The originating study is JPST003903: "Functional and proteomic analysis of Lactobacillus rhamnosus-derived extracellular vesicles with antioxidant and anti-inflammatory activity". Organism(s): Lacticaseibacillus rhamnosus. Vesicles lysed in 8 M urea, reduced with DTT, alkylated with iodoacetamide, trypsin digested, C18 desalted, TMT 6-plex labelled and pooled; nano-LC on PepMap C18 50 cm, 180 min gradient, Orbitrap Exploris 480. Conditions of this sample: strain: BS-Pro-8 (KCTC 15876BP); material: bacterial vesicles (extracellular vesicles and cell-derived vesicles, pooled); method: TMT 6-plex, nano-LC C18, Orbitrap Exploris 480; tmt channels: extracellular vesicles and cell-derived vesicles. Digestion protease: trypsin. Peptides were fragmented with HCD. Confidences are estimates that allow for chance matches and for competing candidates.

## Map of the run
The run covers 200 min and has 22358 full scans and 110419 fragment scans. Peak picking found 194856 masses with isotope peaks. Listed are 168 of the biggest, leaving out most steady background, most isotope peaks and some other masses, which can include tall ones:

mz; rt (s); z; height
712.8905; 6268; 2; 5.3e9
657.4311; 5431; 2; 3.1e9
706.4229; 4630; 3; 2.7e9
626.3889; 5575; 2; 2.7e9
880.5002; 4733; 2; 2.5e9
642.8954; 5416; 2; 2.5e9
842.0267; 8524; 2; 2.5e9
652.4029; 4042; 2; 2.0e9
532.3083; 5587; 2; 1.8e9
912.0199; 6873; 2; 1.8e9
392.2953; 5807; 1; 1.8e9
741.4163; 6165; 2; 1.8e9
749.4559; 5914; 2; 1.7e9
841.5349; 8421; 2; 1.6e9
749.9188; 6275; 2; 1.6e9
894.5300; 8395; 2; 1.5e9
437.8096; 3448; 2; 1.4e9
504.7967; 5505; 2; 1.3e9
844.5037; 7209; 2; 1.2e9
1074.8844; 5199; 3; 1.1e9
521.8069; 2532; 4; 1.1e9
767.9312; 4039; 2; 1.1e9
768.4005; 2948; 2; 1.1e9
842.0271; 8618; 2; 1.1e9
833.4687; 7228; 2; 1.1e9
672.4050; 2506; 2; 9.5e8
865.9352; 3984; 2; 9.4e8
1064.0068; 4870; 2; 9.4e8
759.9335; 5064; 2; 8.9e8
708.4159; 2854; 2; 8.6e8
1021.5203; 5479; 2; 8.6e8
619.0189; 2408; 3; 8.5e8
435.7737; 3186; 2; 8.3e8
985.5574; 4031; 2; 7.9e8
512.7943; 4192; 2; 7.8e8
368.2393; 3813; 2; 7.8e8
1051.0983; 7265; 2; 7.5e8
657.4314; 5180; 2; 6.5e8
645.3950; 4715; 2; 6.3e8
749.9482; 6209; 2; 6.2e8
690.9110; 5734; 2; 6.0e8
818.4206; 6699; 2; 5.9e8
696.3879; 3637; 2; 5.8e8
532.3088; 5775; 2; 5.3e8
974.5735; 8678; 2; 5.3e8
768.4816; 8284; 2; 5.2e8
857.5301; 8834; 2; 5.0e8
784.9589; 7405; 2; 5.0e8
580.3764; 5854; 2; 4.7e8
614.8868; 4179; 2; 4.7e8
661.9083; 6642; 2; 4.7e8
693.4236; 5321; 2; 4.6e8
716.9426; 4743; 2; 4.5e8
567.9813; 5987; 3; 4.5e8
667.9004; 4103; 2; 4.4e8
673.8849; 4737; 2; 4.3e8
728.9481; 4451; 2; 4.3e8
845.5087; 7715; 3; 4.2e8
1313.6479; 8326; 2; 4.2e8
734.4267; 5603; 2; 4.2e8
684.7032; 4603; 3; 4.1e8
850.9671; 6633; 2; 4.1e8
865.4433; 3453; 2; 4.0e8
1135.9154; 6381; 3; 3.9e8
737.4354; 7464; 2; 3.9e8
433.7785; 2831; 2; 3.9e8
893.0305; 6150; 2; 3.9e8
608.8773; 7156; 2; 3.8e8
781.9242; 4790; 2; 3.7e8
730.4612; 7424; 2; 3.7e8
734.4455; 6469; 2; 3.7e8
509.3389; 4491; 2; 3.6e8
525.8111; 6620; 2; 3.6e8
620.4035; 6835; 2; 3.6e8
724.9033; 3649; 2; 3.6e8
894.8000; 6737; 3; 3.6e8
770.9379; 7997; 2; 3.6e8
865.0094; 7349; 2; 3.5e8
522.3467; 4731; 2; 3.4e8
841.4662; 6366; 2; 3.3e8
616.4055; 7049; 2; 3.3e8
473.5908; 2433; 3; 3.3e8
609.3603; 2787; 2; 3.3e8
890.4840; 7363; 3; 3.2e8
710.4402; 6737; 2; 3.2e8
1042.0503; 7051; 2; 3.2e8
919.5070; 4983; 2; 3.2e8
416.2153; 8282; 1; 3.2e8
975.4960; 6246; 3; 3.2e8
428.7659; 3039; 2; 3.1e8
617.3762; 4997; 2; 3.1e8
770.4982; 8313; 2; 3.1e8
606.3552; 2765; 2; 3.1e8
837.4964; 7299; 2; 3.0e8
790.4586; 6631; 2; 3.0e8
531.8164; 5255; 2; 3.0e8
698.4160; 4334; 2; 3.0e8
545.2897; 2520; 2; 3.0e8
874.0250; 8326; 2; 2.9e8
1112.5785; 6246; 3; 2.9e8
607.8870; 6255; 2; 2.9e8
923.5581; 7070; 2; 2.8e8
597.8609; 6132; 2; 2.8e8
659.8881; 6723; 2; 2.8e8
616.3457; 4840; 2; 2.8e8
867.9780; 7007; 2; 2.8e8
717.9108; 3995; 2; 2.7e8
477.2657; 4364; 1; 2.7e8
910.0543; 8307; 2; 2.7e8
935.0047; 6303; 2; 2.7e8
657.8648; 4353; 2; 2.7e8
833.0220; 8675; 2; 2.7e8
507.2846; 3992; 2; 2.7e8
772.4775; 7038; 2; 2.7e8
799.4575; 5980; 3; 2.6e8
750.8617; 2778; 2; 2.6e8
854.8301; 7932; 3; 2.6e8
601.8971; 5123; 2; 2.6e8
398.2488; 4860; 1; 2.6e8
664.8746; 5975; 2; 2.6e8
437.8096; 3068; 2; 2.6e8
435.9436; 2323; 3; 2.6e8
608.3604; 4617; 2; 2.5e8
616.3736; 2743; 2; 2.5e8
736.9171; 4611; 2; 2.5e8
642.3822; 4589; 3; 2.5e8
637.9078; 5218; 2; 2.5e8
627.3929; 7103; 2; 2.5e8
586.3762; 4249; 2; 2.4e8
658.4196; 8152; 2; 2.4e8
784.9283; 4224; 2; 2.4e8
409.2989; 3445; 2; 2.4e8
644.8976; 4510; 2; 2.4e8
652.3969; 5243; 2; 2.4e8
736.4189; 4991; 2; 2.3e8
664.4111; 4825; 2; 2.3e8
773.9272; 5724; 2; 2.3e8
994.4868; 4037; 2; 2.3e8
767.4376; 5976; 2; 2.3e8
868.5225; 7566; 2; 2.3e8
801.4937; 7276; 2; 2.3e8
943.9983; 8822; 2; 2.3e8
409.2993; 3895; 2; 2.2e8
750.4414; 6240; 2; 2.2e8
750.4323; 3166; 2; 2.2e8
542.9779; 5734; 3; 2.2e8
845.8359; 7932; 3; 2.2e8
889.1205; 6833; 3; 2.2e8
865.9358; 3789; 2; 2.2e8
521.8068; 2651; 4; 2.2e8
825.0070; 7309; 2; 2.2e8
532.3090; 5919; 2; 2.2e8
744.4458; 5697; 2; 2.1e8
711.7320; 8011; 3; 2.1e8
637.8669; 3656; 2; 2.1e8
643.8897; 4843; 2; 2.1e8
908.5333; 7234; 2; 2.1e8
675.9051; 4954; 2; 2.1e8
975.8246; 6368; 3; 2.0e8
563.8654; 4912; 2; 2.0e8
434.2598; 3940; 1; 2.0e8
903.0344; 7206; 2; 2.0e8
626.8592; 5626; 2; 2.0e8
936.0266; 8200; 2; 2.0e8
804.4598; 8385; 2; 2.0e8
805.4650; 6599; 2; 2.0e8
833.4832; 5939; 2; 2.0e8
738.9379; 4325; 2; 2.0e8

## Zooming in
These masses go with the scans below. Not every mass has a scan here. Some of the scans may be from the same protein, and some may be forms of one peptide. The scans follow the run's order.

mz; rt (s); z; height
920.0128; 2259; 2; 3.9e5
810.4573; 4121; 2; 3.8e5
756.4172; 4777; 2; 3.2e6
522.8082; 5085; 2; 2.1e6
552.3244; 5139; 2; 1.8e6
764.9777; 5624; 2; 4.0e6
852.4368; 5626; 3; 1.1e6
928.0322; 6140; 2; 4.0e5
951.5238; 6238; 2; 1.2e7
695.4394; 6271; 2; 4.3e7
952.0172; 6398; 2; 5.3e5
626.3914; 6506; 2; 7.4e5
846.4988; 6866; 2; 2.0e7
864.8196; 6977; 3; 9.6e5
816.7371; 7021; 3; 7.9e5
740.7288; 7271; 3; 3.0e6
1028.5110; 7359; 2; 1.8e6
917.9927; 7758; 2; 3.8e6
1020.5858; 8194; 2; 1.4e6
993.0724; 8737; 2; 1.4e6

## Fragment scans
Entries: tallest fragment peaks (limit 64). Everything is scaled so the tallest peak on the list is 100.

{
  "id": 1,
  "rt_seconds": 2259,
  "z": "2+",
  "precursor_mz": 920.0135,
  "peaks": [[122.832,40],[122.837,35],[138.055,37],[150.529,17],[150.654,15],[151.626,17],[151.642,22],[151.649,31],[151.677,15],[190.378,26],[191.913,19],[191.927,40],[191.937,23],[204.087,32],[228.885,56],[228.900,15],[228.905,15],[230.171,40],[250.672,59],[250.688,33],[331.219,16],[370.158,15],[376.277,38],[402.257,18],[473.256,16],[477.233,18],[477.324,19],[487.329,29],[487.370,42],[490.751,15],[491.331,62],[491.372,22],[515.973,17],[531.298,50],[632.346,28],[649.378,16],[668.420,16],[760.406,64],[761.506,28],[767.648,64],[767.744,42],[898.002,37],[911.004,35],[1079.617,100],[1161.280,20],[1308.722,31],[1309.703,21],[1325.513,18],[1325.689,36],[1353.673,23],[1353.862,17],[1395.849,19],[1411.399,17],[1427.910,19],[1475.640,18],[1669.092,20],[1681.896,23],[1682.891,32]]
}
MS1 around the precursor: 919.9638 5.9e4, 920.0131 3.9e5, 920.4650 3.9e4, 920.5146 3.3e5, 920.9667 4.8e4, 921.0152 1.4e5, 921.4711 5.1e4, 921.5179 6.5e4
Peaks accounted for: y1 +K[TMT6plex] 376.277, y2 +T 477.324, y8 1079.617, y10 +TQ 1308.722, b1 +[TMT6plex]-T 331.219, b2 +A 402.257, b3 +E 531.298, b4 +T 632.346, b5 +Q 760.406, precursor-H2O^2+ 911.004, cleaved tag 230.171
Peptide: [TMT6plex]-TAETQPTTTTTTK[TMT6plex]
Reliability: high, 99%
From: LPXTG cell wall anchor domain-containing protein (E6L36_00955, A0A508YHN0)

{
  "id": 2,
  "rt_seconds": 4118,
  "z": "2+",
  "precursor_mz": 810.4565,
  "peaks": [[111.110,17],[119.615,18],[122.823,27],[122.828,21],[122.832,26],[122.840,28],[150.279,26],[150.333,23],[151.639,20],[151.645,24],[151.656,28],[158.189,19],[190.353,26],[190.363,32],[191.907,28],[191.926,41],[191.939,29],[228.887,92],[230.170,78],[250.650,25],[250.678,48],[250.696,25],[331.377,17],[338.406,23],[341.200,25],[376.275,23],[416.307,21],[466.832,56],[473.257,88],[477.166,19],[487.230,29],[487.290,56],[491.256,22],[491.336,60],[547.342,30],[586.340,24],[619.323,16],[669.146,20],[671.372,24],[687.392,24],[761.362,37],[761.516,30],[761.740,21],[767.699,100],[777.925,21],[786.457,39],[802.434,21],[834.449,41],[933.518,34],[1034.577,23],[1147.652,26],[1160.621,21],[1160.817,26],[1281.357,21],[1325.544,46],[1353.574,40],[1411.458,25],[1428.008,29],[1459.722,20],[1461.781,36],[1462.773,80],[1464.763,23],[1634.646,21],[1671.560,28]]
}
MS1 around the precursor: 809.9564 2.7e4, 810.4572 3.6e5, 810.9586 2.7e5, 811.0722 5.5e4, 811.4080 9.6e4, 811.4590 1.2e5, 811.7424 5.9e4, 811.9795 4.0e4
Peaks accounted for: y1 +K[TMT6plex] 376.275, y3 +GN 547.342, y6 +SAE 834.449, y7 +V 933.518, y8 +T 1034.577, y9 +L 1147.652, b3 +[TMT6plex]-AGD 473.257, b4 +L 586.340, b5 +T 687.392, b6 +V 786.457, cleaved tag 230.170
Peptide: [TMT6plex]-AGDLTVSAEGNK[TMT6plex]
Reliability: high, 99%
From: LPXTG cell wall anchor domain-containing protein (E6L36_00955, A0A508YHN0)

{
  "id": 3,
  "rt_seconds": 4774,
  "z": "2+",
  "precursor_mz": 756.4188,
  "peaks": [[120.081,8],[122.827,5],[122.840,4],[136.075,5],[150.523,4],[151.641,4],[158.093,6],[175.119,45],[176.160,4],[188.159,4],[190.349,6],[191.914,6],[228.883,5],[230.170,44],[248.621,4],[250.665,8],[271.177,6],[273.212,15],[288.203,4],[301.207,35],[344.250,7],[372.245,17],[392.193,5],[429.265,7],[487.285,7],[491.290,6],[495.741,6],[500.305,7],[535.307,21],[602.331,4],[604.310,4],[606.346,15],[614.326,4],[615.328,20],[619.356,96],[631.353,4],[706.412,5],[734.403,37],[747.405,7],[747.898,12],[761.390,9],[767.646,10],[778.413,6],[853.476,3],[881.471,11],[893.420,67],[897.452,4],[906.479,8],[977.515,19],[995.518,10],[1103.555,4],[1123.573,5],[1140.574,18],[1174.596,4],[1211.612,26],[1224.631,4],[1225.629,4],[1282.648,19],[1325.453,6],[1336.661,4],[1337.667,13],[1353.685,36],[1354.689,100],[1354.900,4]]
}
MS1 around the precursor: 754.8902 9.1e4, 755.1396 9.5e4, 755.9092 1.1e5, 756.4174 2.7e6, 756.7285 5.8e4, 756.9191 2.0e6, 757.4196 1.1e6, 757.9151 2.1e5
Peaks accounted for: y1 +R 175.119, y2 +L 288.203, y5 +NQT 631.353, y6 +F 778.413, y7 +Q 906.479, y8 +A 977.515, y9 +Y 1140.574, y10 +A 1211.612, b1 +[TMT6plex]-A 301.207, b2 +A 372.245, b3 +Y 535.307, b4 +A 606.346, b5 +Q 734.403, b6 +F 881.471, b7 +N 995.518, b8 +Q 1123.573, b9 +T 1224.631, y1-NH3 158.093, y2-NH3 271.177, y5-NH3 614.326, y6-NH3 761.390, a1 273.212, a2 344.250, a5 706.412, a6 853.476, precursor-H2O^2+ 747.405, precursor-NH3^2+ 747.898, imm. F 120.081, imm. Y 136.075, cleaved tag 230.170, b9 iso1 1225.629
Peptide: [TMT6plex]-AAYAQFNQTLR
Reliability: fairly high, 90%
From: Oligopeptidase F (pepF, A0A508YPQ6)

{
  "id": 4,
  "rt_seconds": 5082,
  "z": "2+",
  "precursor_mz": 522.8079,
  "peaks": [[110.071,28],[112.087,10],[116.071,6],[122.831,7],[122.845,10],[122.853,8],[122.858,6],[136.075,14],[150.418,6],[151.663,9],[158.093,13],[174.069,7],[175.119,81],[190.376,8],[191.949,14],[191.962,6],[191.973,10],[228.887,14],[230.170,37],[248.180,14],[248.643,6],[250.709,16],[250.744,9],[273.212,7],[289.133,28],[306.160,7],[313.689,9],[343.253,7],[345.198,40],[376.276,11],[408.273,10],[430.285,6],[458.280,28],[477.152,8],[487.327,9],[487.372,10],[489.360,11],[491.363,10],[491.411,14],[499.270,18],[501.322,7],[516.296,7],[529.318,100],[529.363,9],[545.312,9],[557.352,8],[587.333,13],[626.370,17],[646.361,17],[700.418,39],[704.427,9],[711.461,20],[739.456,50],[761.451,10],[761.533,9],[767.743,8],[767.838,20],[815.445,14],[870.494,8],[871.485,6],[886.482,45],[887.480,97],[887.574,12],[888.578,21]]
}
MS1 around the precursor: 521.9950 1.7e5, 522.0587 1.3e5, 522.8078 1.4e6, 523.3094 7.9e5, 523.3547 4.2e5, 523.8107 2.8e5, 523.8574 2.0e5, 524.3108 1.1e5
Peaks accounted for: y1 +R 175.119, y2 +M 306.160, y4 +PI 516.296, y5 +A 587.333, y6 +L 700.418, b1 +[TMT6plex]-D 345.198, b2 +L 458.280, b3 +A 529.318, b4 +P 626.370, b5 +I 739.456, b6 +M 870.494, y1-NH3 158.093, y2-NH3 289.133, y4-NH3 499.270, a2 430.285, a3 501.322, a5 711.461, imm. R-NH3 112.087, cleaved tag 230.170
Peptide: [TMT6plex]-DLAPIMR
Reliability: high, 99%
From: Oligopeptidase F (pepF, A0A508YPQ6)

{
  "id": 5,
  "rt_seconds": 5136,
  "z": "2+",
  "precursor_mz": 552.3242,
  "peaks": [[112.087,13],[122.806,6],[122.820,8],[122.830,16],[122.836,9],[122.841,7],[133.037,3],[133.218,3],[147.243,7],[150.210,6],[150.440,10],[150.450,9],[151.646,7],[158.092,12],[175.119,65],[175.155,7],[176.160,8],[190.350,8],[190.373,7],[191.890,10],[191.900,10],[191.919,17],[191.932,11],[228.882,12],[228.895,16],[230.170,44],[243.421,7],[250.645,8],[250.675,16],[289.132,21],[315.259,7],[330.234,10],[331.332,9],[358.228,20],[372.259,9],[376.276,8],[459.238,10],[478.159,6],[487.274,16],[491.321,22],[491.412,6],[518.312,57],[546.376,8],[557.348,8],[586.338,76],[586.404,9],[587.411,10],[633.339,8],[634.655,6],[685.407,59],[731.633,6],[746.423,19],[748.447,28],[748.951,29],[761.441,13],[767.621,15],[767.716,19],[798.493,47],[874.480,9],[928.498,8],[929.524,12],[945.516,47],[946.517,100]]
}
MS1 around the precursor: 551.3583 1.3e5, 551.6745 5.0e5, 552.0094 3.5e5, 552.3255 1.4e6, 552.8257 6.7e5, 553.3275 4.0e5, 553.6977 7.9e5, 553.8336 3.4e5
Peaks accounted for: y1 +R 175.119, y4 +VIM 518.312, y5 +D 633.339, y6 +I 746.423, b1 +[TMT6plex]-Q 358.228, b3 +ID 586.338, b4 +V 685.407, b5 +I 798.493, b6 +M 929.524, y1-NH3 158.092, y2-NH3 289.132, a1 330.234, imm. R-NH3 112.087, cleaved tag 230.170
Peptide: [TMT6plex]-QIDVIMR
Reliability: fairly high, 90%
From: Oligopeptidase F (pepF, A0A508YPQ6)

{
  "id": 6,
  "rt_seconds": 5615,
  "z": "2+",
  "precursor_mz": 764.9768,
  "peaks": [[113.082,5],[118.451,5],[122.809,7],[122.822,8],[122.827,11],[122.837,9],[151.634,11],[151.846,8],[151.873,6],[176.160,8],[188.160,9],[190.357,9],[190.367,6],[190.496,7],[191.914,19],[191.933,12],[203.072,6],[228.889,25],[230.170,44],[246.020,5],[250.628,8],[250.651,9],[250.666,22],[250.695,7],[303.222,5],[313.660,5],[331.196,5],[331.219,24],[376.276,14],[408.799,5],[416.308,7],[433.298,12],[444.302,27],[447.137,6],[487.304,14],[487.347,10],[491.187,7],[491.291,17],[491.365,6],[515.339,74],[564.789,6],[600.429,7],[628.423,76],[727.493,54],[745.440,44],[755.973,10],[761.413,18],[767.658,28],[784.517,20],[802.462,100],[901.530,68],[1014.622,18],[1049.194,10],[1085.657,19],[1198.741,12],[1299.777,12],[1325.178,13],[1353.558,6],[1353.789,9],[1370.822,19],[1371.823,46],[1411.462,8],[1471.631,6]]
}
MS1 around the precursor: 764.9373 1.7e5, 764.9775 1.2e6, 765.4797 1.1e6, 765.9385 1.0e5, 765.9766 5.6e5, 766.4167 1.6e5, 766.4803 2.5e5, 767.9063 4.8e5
Peaks accounted for: y1 +K[TMT6plex] 376.276, y2 +G 433.298, y6 745.440, y7 +G 802.462, y8 +V 901.530, y9 +I 1014.622, y10 +A 1085.657, y11 +L 1198.741, b1 +[TMT6plex]-T 331.219, b2 +L 444.302, b3 +A 515.339, b4 +I 628.423, b5 +V 727.493, b6 +G 784.517, y3-NH3 487.304, a1 303.222, a2 416.308, a3 487.347, a4 600.429, precursor-H2O^2+ 755.973, cleaved tag 230.170
Peptide: [TMT6plex]-TLAIVGPSGAGK[TMT6plex]
Reliability: high, 99%
From: Polar amino acid ABC transporter ATP-binding protein (BWR10_06025, A0AAX0K210)

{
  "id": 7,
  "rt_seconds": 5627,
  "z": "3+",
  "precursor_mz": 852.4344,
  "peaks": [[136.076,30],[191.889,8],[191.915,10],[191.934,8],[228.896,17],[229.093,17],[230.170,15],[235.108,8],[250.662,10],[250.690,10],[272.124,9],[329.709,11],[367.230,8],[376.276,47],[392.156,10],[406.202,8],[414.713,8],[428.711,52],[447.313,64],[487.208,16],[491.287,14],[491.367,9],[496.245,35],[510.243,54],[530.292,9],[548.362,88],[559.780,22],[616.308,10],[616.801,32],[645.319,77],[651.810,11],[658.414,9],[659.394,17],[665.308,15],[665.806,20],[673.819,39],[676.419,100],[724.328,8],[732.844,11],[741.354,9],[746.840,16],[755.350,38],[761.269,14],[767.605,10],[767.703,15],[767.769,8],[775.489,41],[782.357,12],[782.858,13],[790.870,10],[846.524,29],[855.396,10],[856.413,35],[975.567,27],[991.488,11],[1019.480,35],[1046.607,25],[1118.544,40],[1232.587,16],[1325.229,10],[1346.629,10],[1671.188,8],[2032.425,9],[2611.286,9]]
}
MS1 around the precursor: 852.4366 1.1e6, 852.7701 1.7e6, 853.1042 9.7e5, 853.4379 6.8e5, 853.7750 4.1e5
Peaks accounted for: y1 +K[TMT6plex] 376.276, y2 +A 447.313, y3 +T 548.362, y4 +Q 676.419, y5 +V 775.489, y6 +A 846.524, y7 +E 975.567, y8 +A 1046.607, b1 +[TMT6plex]-H 367.230, b2 +Y 530.292, b3 +D 645.319, b5 +PN 856.413, b5^2+ 428.711, b6 +Y 1019.480, b6^2+ 510.243, b7 +V 1118.544, b7^2+ 559.780, b8 +N 1232.587, b8^2+ 616.801, b9 +N 1346.629, b9^2+ 673.819, b10^2+ +Y 755.350, b11^2+ +A 790.870, b12^2+ +E 855.396, y4-H2O 658.414, y4-NH3 659.394, y4-H2O^2+ 329.709, b9-NH3^2+ 665.308, b10-NH3^2+ 746.840, b11-NH3^2+ 782.357, a6 991.488, internal NN 229.093, internal YA 235.108, internal AEA 272.124, internal NNY 392.156, imm. Y 136.076, cleaved tag 230.170, b9-NH3^2+ iso1 665.806, b11-NH3^2+ iso1 782.858
Peptide: [TMT6plex]-HYDPNYVNNYAEAVQTAK[TMT6plex]
Reliability: high, 99%
From: endopeptidase La (HWN39_01565, A0A7Y7QDY2)

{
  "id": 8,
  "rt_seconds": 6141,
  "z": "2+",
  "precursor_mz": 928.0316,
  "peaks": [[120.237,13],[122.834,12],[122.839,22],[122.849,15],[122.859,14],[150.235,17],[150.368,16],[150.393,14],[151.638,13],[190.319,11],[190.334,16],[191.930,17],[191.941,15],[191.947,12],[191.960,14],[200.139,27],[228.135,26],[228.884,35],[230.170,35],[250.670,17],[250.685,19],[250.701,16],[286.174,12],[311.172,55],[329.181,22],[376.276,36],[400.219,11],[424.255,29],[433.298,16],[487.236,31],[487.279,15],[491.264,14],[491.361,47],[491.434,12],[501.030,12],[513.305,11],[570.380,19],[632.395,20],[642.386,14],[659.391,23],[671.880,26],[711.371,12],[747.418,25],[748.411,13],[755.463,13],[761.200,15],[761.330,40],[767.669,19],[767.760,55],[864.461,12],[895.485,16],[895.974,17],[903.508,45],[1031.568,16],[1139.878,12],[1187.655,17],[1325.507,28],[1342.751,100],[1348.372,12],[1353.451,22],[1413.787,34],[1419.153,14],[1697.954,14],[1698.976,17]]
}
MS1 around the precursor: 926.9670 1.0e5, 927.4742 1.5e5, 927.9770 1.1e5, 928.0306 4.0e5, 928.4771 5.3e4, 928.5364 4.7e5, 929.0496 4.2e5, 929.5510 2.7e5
Peaks accounted for: y1 +K[TMT6plex] 376.276, y3 +QQ 632.395, y4 +D 747.418, y6 +GV 903.508, y7 +Q 1031.568, y10 +PTL 1342.751, y10^2+ 671.880, y11 +A 1413.787, b2 +NI 228.135, b3 +T 329.181, b5 +LA 513.305, b3-H2O 311.172, b4-H2O 424.255, a2 200.139, internal TLA 286.174, internal TLQG 400.219, cleaved tag 230.170
Peptide: NITLAPTLQGVDQQK[TMT6plex]
Reliability: high, 99%
From: Polar amino acid ABC transporter ATP-binding protein (BWR10_06025, A0AAX0K210)

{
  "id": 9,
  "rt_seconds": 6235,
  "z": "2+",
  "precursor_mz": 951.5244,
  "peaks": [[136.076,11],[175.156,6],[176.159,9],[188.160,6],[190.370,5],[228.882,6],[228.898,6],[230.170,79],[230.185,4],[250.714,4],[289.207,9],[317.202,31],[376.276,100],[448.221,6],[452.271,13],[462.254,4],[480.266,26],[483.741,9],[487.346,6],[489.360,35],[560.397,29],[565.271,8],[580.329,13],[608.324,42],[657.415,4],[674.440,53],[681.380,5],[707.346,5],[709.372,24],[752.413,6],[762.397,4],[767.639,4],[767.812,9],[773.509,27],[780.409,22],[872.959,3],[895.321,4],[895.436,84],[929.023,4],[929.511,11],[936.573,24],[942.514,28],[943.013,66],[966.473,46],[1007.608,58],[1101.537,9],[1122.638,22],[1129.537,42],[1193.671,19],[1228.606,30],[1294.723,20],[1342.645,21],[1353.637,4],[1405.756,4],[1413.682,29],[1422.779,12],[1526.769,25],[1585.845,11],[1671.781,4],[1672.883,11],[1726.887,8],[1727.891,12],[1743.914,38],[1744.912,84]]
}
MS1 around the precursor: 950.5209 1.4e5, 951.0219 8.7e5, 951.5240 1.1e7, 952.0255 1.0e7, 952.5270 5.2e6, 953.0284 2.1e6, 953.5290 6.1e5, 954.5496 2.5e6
Peaks accounted for: y1 +K[TMT6plex] 376.276, y2 +I 489.360, y3 +A 560.397, y4 +N 674.440, y5 +V 773.509, y6 +Y 936.573, y7 +A 1007.608, y8 +D 1122.638, y9 +A 1193.671, y10 +T 1294.723, y11 +Q 1422.779, y12 +Y 1585.845, b1 +[TMT6plex]-S 317.202, b2 +Y 480.266, b3 +Q 608.324, b4 +T 709.372, b5 +A 780.409, b6 +D 895.436, b7 +A 966.473, b8 +Y 1129.537, b9 +V 1228.606, b10 +N 1342.645, b11 +A 1413.682, b12 +I 1526.769, y4-NH3 657.415, y11-NH3 1405.756, b2-H2O 462.254, b5-H2O 762.397, a1 289.207, a2 452.271, a3 580.329, a4 681.380, a5 752.413, a8 1101.537, precursor-H2O^2+ 942.514, precursor-NH3^2+ 943.013, internal AYVN 448.221, imm. Y 136.076, cleaved tag 230.170
Peptide: [TMT6plex]-SYQTADAYVNAIK[TMT6plex]
Reliability: high, 99%
From: endopeptidase La (HWN39_01565, A0A7Y7QDY2)

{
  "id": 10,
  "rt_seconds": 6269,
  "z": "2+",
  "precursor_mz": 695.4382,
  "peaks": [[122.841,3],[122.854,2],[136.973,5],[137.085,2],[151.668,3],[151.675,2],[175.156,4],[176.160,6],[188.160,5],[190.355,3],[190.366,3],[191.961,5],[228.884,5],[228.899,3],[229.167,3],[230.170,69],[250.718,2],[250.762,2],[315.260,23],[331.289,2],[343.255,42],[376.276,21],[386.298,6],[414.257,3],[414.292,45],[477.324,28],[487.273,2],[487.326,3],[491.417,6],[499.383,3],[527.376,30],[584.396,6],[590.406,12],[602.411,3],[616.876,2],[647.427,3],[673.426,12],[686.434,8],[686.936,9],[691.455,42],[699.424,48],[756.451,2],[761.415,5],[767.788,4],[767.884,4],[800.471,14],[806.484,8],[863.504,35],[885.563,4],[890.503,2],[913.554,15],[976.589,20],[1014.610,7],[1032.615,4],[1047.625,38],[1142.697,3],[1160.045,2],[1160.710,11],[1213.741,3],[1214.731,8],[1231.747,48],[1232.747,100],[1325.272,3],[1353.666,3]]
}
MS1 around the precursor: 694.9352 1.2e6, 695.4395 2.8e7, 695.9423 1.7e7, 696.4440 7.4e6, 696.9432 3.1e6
Peaks accounted for: y1 +K[TMT6plex] 376.276, y2 +T 477.324, y3 +I 590.406, y4 +T 691.455, y5 +D 806.484, y6 +G 863.504, y7 +L 976.589, y8 +A 1047.625, b1 +[TMT6plex]-L 343.255, b2 +A 414.292, b3 +L 527.376, b4 +G 584.396, b5 +D 699.424, b6 +T 800.471, b7 +I 913.554, b8 +T 1014.610, a1 315.260, a2 386.298, a3 499.383, a7 885.563, precursor-H2O^2+ 686.434, cleaved tag 230.170, precursor-H2O^2+ iso1 686.936
Peptide: [TMT6plex]-LALGDTITK[TMT6plex]
Reliability: high, 99%
From: endopeptidase La (HWN39_01565, A0A7Y7QDY2)

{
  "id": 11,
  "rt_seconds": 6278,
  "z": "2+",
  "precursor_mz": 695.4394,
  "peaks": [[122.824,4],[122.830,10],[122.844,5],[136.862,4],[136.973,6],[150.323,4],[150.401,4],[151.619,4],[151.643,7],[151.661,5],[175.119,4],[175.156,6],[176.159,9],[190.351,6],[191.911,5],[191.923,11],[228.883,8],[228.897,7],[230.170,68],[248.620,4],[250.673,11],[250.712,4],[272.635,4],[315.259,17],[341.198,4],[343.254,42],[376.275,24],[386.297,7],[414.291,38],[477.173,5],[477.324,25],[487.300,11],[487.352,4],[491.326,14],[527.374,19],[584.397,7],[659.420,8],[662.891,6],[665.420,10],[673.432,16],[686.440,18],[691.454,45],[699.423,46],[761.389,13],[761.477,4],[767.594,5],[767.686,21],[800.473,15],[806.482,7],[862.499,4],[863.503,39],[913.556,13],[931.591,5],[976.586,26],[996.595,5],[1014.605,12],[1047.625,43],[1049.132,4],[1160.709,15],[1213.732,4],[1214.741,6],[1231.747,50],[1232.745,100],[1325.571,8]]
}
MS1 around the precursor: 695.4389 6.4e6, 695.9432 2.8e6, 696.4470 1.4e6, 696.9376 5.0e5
Same precursor as scan 10 and at about the same time. Shared peaks include scan 10's b8, y1, y2, y4, y5, y6, y7 and y8.
Peaks accounted for: y1 +K[TMT6plex] 376.275, y2 +T 477.324, y4 +TI 691.454, y5 +D 806.482, y6 +G 863.503, y7 +L 976.586, y8 +A 1047.625, b1 +[TMT6plex]-L 343.254, b2 +A 414.291, b3 +L 527.374, b4 +G 584.397, b5 +D 699.423, b6 +T 800.473, b7 +I 913.556, b8 +T 1014.605, b8-H2O 996.595, a1 315.259, a2 386.297, precursor-H2O^2+ 686.440, cleaved tag 230.170
Peptide: [TMT6plex]-LALGDTITK[TMT6plex]
Reliability: high, 99%
From: endopeptidase La (HWN39_01565, A0A7Y7QDY2)

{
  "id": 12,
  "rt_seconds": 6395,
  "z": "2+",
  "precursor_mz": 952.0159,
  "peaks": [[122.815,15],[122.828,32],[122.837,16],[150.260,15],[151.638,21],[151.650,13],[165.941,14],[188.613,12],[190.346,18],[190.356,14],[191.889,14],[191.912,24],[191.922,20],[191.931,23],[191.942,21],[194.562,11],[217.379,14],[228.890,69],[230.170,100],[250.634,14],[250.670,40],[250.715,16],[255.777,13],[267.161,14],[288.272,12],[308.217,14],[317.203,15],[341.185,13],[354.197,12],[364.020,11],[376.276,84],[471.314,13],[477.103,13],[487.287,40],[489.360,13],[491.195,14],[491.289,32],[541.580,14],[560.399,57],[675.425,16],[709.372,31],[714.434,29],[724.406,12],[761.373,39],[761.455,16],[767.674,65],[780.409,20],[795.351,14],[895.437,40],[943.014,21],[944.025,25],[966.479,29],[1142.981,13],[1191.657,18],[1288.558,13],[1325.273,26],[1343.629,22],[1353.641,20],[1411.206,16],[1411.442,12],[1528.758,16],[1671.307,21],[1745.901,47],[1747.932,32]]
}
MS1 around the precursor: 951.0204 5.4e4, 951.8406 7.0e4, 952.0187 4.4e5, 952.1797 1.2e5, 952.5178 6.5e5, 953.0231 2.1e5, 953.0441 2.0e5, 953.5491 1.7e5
Relative to scan 9, the neutral mass is about 0.98 Da heavier. Shared peaks include that scan's b1, b4, b5, b6, b7, y1, y2 and y3. Moved by the same mass: that scan's b10 to 1343.629, y4 to 675.425.
Peaks accounted for: y1 +K[TMT6plex] 376.276, y2 +I 489.360, y3 +A 560.399, y4 +N[Deamidated] 675.425, b1 +[TMT6plex]-S 317.203, b4 +YQT 709.372, b5 +A 780.409, b6 +D 895.437, b7 +A 966.479, b10 +YVN[Deamidated] 1343.629, precursor-H2O^2+ 943.014, cleaved tag 230.170
Peptide: [TMT6plex]-SYQTADAYVN[Deamidated]AIK[TMT6plex]
Reliability: fairly high, 90%
From: endopeptidase La (HWN39_01565, A0A7Y7QDY2)

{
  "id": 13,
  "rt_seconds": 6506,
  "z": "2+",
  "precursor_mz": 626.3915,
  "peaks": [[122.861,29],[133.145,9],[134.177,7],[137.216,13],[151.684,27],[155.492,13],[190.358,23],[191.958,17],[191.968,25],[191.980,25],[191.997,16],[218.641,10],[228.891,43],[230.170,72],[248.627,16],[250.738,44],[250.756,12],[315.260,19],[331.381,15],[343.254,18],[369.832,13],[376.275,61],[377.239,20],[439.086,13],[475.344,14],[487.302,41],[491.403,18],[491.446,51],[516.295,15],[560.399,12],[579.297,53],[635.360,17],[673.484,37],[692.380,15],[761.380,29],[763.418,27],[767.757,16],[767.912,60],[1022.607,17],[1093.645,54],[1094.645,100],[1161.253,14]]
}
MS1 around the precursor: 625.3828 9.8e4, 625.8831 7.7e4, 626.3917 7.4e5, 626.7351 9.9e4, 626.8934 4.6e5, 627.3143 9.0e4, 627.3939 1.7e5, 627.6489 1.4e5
Peaks accounted for: y1 +K[TMT6plex] 376.275, y3 +AL 560.399, y4 +I 673.484, b1 +[TMT6plex]-F 377.239, b3 +SD 579.297, b4 +I 692.380, b5 +A 763.418, cleaved tag 230.170
Peptide: [TMT6plex]-FSDIALK[TMT6plex]
Reliability: medium, 70%
From: LPXTG cell wall anchor domain-containing protein (E6L36_00955, A0A508YHN0), if the peptide is right

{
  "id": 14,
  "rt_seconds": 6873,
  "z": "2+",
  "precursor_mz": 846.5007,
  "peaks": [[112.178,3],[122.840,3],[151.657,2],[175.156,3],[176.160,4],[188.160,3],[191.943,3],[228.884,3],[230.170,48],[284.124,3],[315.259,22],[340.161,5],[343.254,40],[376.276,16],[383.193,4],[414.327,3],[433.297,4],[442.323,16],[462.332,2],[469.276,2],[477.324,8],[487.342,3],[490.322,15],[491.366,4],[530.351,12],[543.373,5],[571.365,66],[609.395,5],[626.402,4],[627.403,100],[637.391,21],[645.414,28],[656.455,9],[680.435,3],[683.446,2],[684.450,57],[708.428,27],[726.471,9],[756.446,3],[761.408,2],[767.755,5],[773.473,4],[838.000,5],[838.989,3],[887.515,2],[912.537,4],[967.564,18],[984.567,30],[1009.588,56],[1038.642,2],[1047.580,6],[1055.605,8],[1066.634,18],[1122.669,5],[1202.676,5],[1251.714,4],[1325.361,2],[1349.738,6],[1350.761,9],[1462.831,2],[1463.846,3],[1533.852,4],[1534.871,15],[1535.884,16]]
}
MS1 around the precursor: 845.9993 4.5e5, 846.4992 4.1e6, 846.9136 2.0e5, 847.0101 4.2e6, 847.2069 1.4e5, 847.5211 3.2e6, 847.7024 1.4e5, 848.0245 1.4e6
Peaks accounted for: y1 +K[TMT6plex] 376.276, y2 +T 477.324, y4 +PA 645.414, y5 +Q 773.473, y6 +N 887.515, y7 +P 984.567, y8 +A 1055.605, y9 +F 1202.676, y10 +F 1349.738, b1 +[TMT6plex]-I 343.254, b2 +F 490.322, b3 +F 637.391, b4 +A 708.428, b7 +PNQ 1047.580, y3-H2O 530.351, y4-H2O 627.403, y5-NH3 756.446, a1 315.259, a2 462.332, a3 609.395, a4 680.435, internal PNQ 340.161, cleaved tag 230.170
Peptide: [TMT6plex]-IFFAPNQPATK[TMT6plex]
Reliability: high, 99%
From: endopeptidase La (HWN39_01565, A0A7Y7QDY2)

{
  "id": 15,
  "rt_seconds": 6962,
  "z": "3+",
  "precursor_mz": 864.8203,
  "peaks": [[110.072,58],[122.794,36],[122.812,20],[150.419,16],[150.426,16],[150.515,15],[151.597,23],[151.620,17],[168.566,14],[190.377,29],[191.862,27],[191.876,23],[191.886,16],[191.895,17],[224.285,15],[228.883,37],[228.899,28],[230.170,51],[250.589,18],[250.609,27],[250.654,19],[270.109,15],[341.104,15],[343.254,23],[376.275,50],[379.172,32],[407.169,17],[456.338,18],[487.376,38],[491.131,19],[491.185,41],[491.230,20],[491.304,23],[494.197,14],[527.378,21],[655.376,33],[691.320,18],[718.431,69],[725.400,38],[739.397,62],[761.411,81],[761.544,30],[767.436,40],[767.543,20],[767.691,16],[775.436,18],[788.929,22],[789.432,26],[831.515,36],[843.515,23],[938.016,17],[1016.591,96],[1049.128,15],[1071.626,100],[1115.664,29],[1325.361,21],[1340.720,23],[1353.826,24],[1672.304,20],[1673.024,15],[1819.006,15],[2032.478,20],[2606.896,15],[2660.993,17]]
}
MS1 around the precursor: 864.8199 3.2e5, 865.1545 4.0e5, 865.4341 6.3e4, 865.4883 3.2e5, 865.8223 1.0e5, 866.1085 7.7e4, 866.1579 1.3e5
Peaks accounted for: y1 +K[TMT6plex] 376.275, y2 +D 491.304, y5 +GGI 718.431, y6 +I 831.515, y8 +GQ 1016.591, y9 +V 1115.664, y11^2+ +GH 655.376, y13^2+ +PD 761.411, b1 +[TMT6plex]-I 343.254, b2 +I 456.338, b3 +A 527.378, b7 843.515, b9 +ID 1071.626, b12 +PDG 1340.720, b13^2+ +H 739.397, b14^2+ +V 788.929, b17^2+ +GQI 938.016, internal PDG 270.109, internal PDGH 407.169, imm. H 110.072, cleaved tag 230.170, b14^2+ iso1 789.432
Peptide: [TMT6plex]-IIAGTGTIDPDGHVGQIGGIDK[TMT6plex]
Reliability: high, 99%
From: endopeptidase La (HWN39_01565, A0A7Y7QDY2)

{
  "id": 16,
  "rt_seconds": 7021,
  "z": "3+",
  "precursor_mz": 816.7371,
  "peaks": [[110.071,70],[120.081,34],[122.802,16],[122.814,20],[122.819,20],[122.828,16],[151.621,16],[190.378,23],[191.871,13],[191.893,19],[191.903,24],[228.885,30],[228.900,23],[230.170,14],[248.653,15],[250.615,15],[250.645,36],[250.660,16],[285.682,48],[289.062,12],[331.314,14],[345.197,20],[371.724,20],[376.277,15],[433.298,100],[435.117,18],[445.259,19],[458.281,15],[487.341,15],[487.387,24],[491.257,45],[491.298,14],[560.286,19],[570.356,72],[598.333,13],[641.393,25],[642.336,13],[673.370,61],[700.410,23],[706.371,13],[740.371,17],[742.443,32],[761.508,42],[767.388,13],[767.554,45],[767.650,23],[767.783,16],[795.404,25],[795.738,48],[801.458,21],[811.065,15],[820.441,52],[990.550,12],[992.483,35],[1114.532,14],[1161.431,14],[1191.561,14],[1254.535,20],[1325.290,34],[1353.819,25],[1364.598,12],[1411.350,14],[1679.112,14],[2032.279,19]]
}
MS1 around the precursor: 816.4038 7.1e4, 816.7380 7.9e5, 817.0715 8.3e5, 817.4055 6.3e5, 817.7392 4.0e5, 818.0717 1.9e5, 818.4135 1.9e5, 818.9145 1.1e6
Peaks accounted for: y1 +K[TMT6plex] 376.277, y2 +G 433.298, y3 +H 570.356, y3^2+ 285.682, y4 +A 641.393, y5 +T 742.443, y5^2+ 371.724, y6^2+ +F 445.259, y7 +T 990.550, b1 +[TMT6plex]-D 345.197, b3 +QS 560.286, b4 +I 673.370, b5 +F 820.441, b7 +GD 992.483, precursor-CH4SO^3+ 795.404, precursor-NH3^3+ 811.065, internal GDM[Oxidation]D 435.117, imm. H 110.071, imm. F 120.081, cleaved tag 230.170, precursor-CH4SO^3+ iso1 795.738
Peptide: [TMT6plex]-DQSIFGDM[Oxidation]DFGTFTAHGK[TMT6plex]
Reliability: high, 99%
From: Oligopeptidase F (pepF, A0A508YPQ6)

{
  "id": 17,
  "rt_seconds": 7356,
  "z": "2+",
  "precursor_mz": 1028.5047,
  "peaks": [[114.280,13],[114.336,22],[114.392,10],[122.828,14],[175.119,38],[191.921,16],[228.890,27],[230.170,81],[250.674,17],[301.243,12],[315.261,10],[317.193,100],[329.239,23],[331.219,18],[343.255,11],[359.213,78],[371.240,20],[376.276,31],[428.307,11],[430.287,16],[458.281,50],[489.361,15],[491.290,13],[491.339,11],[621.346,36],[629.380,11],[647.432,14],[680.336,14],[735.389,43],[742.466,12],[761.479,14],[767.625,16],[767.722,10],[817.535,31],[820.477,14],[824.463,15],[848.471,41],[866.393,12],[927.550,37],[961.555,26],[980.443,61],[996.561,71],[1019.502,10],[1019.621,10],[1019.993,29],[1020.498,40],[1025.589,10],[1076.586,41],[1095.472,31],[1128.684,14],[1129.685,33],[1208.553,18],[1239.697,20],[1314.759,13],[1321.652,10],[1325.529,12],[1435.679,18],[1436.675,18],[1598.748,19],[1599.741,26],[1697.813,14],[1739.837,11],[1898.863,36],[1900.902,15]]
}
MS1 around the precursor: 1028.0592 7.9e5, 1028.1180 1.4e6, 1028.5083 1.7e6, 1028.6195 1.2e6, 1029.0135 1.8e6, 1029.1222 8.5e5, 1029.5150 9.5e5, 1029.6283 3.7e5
Peaks accounted for: y1 +R 175.119, y3 +AA 317.193, y6 +TFD 680.336, y8 +GE 866.393, y9 +N 980.443, y10 +D 1095.472, y11 +I 1208.553, y13 +NL 1435.679, y14 +Y 1598.748, y15 +V 1697.813, b1 +[TMT6plex]-E 359.213, b2 +V 458.281, b3 +Y 621.346, b4 +N 735.389, b5 +L 848.471, b6 +I 961.555, b7 +D 1076.586, b13 1739.837, a1 331.219, a2 430.287, a5 820.477, precursor-H2O^2+ 1019.502, precursor-NH3^2+ 1019.993, cleaved tag 230.170, precursor-NH3^2+ iso1 1020.498, y13 iso1 1436.675, y14 iso1 1599.741
Peptide: [TMT6plex]-EVYNLIDNGETFDAAR
Reliability: fairly high, 90%
From: Oligopeptidase F (pepF, A0A508YPQ6)
Looks chimeric with: [TMT6plex]-VVNSLGQPVDGLGTIK[TMT6plex]/2 at m/z 1028.12, with y1 376.276, b2 428.307, y2 489.361, b4 629.380, y4 647.432, b5 742.466, y6 817.535, b7 927.550, y9 1128.684

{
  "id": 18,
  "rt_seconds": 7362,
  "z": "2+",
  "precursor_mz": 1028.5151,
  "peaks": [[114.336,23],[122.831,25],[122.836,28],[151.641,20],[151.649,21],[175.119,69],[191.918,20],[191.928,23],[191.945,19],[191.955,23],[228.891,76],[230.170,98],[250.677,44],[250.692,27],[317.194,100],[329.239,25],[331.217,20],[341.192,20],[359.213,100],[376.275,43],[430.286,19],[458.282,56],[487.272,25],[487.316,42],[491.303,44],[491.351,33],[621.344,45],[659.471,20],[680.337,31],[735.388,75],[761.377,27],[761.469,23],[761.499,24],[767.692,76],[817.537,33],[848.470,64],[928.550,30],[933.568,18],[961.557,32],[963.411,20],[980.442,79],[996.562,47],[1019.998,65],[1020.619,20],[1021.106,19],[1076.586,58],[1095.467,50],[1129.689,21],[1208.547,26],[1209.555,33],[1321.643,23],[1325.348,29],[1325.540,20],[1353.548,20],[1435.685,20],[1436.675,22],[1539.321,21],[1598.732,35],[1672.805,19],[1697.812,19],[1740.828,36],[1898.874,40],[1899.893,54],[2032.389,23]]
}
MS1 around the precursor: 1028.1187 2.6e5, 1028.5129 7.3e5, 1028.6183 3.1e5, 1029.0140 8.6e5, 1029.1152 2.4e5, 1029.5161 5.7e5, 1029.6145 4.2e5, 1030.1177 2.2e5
The same precursor as scan 17 and at about the same time. Shared peaks include scan 17's y3, y6, y9, y10, y11, y13, y14 and y15.
Peaks accounted for: y1 +R 175.119, y3 +AA 317.194, y6 +TFD 680.337, y9 +NGE 980.442, y10 +D 1095.467, y11 +I 1208.547, y12 +L 1321.643, y13 +N 1435.685, y14 +Y 1598.732, y15 +V 1697.812, b1 +[TMT6plex]-E 359.213, b2 +V 458.282, b3 +Y 621.344, b4 +N 735.388, b5 +L 848.470, b6 +I 961.557, b7 +D 1076.586, y9-NH3 963.411, a1 331.217, a2 430.286, precursor-NH3^2+ 1019.998, cleaved tag 230.170, y11 iso1 1209.555
Peptide: [TMT6plex]-EVYNLIDNGETFDAAR
Reliability: high, 99%
From: Oligopeptidase F (pepF, A0A508YPQ6)

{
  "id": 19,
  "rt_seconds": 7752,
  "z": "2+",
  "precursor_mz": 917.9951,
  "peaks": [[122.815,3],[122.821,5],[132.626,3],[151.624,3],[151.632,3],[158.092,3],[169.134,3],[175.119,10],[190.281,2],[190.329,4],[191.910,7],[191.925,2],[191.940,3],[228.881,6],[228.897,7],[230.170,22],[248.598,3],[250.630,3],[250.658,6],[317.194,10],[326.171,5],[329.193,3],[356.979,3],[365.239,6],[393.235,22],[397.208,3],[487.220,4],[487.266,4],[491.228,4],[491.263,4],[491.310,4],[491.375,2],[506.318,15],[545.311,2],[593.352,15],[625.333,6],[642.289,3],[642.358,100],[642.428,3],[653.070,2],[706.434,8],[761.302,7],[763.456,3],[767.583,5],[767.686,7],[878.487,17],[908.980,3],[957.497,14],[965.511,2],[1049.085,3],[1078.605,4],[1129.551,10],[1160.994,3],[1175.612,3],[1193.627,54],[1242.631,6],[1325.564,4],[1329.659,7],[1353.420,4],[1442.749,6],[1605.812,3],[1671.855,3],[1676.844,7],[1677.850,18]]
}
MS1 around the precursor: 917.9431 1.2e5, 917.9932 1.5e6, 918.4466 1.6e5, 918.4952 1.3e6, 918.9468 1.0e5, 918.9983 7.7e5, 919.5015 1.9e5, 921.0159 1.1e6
Peaks accounted for: y1 +R 175.119, y3 +AA 317.194, y5 +VE 545.311, y6 +P 642.358, y9 +SLD 957.497, y11 +GD 1129.551, y12 +L 1242.631, y13 +S 1329.659, y14 +L 1442.749, b1 +[TMT6plex]-Y 393.235, b2 +L 506.318, b3 +S 593.352, b4 +L 706.434, b5 +G 763.456, b6 +D 878.487, b7 +S 965.511, b8 +L 1078.605, b9 +D 1193.627, y1-NH3 158.092, y6-NH3 625.333, b9-H2O 1175.612, a1 365.239, precursor-H2O^2+ 908.980, internal LDP 326.171, internal PVEA 397.208, cleaved tag 230.170
Peptide: [TMT6plex]-YLSLGDSLDPVEAAR
Reliability: high, 99%
From: Oligopeptidase F (pepF, A0A508YPQ6)

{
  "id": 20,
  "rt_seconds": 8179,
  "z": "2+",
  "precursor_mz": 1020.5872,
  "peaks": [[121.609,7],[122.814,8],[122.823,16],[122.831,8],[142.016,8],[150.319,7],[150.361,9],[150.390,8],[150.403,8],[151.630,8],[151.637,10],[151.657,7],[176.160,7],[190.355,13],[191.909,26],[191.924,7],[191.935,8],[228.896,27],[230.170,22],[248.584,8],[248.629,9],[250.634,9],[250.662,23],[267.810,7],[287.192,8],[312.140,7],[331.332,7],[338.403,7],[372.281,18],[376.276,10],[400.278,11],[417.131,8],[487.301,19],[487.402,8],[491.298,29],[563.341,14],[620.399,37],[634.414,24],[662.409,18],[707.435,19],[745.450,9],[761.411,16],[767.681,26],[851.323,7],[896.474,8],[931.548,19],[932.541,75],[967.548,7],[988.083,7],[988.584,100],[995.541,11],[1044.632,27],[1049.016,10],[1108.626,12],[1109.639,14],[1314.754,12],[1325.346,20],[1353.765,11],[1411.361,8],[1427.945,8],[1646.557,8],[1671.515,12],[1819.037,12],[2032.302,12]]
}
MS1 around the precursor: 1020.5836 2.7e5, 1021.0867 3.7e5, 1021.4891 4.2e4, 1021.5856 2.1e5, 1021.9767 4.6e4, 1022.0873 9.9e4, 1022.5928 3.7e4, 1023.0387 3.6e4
Peaks accounted for: y1 +K[TMT6plex] 376.276, y3 +PF 620.399, y4 +S 707.435, y6 +PQ 932.541, b1 +[TMT6plex]-G 287.192, b2 +I 400.278, b3 +Y 563.341, b4 +V 662.409, b6 +M[Oxidation]S 896.474, b7 +V 995.541, b8 +L 1108.626, b5-CH4SO 745.450, b7-CH4SO 931.548, b8-CH4SO 1044.632, a2 372.281, a4 634.414, a7 967.548, precursor-CH4SO^2+ 988.584, cleaved tag 230.170
Peptide: [TMT6plex]-GIYVM[Oxidation]SVLPQSPFK[TMT6plex]
Reliability: high, 99%
From: endopeptidase La (HWN39_01565, A0A7Y7QDY2)

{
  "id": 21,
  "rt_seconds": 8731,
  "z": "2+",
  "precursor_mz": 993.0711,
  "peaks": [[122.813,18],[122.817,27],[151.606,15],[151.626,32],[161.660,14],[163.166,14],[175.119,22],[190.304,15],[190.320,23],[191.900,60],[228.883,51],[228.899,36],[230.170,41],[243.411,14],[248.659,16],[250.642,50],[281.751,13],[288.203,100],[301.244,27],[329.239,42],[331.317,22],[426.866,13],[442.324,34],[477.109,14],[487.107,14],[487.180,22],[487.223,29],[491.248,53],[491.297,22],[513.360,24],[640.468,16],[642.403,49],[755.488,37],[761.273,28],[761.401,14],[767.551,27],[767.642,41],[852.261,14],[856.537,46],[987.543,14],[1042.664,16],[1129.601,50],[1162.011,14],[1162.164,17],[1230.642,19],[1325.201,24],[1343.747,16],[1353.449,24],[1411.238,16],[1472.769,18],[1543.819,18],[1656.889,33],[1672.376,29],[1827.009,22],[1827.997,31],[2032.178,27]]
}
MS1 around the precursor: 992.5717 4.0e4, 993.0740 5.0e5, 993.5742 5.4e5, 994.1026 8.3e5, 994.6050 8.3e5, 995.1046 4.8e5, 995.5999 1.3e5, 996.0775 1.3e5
Peaks accounted for: y1 +R 175.119, y2 +I 288.203, y10 1129.601, y11 +T 1230.642, y12 +L 1343.747, y13 +E 1472.769, y14 +A 1543.819, y15 +L 1656.889, b1 +[TMT6plex]-V 329.239, b2 +L 442.324, b3 +A 513.360, b4 +E 642.403, b5 +L 755.488, b6 +T 856.537, a1 301.244, cleaved tag 230.170
Peptide: [TMT6plex]-VLAELTPVFQAPSDIR
Reliability: high, 99%
From: Oligopeptidase F (pepF, A0A508YPQ6)

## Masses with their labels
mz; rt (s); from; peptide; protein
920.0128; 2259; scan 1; [TMT6plex]-TAETQPTTTTTTK[TMT6plex]; LPXTG cell wall anchor domain-containing protein (A0A508YHN0)
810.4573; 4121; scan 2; [TMT6plex]-AGDLTVSAEGNK[TMT6plex]; LPXTG cell wall anchor domain-containing protein (A0A508YHN0)
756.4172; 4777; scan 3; [TMT6plex]-AAYAQFNQTLR; pepF
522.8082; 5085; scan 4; [TMT6plex]-DLAPIMR; pepF
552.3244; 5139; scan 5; [TMT6plex]-QIDVIMR; pepF
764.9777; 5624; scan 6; [TMT6plex]-TLAIVGPSGAGK[TMT6plex]; Polar amino acid ABC transporter ATP-binding protein (A0AAX0K210)
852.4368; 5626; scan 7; [TMT6plex]-HYDPNYVNNYAEAVQTAK[TMT6plex]; endopeptidase La (A0A7Y7QDY2)
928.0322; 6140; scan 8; NITLAPTLQGVDQQK[TMT6plex]; Polar amino acid ABC transporter ATP-binding protein (A0AAX0K210)
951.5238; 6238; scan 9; [TMT6plex]-SYQTADAYVNAIK[TMT6plex]; endopeptidase La (A0A7Y7QDY2)
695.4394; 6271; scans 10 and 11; [TMT6plex]-LALGDTITK[TMT6plex]; endopeptidase La (A0A7Y7QDY2)
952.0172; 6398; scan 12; [TMT6plex]-SYQTADAYVN[Deamidated]AIK[TMT6plex]; endopeptidase La (A0A7Y7QDY2)
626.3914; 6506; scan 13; [TMT6plex]-FSDIALK[TMT6plex] (uncertain); LPXTG cell wall anchor domain-containing protein (A0A508YHN0), if the peptide is right
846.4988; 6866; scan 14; [TMT6plex]-IFFAPNQPATK[TMT6plex]; endopeptidase La (A0A7Y7QDY2)
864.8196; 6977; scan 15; [TMT6plex]-IIAGTGTIDPDGHVGQIGGIDK[TMT6plex]; endopeptidase La (A0A7Y7QDY2)
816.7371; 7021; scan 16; [TMT6plex]-DQSIFGDM[Oxidation]DFGTFTAHGK[TMT6plex]; pepF
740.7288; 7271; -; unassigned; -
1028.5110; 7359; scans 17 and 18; [TMT6plex]-EVYNLIDNGETFDAAR; pepF
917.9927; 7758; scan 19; [TMT6plex]-YLSLGDSLDPVEAAR; pepF
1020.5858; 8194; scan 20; [TMT6plex]-GIYVM[Oxidation]SVLPQSPFK[TMT6plex]; endopeptidase La (A0A7Y7QDY2)
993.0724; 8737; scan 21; [TMT6plex]-VLAELTPVFQAPSDIR; pepF

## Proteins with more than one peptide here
- Scans 1 and 2: 2 peptides of LPXTG cell wall anchor domain-containing protein (E6L36_00955, A0A508YHN0). These scans cover residues 86-98 and 561-572 of its 1494 residues. Scan 13 may belong here too.
- Scans 3, 4, 5, 16, 17, 18, 19 and 21: 7 peptides of Oligopeptidase F (pepF, A0A508YPQ6). These scans cover residues 157-190, 214-224, 271-284, 469-484 and 554-568 of its 604 residues.
- Scans 6 and 8: 2 peptides of Polar amino acid ABC transporter ATP-binding protein (BWR10_06025, A0AAX0K210). These scans cover residues 29-40 and 94-108 of its 212 residues.
- Scans 7, 9, 10, 11, 12, 14, 15 and 20: 6 peptides of endopeptidase La (HWN39_01565, A0A7Y7QDY2). These scans cover residues 142-155, 158-166, 171-183, 269-290, 302-312 and 316-333 of its 362 residues.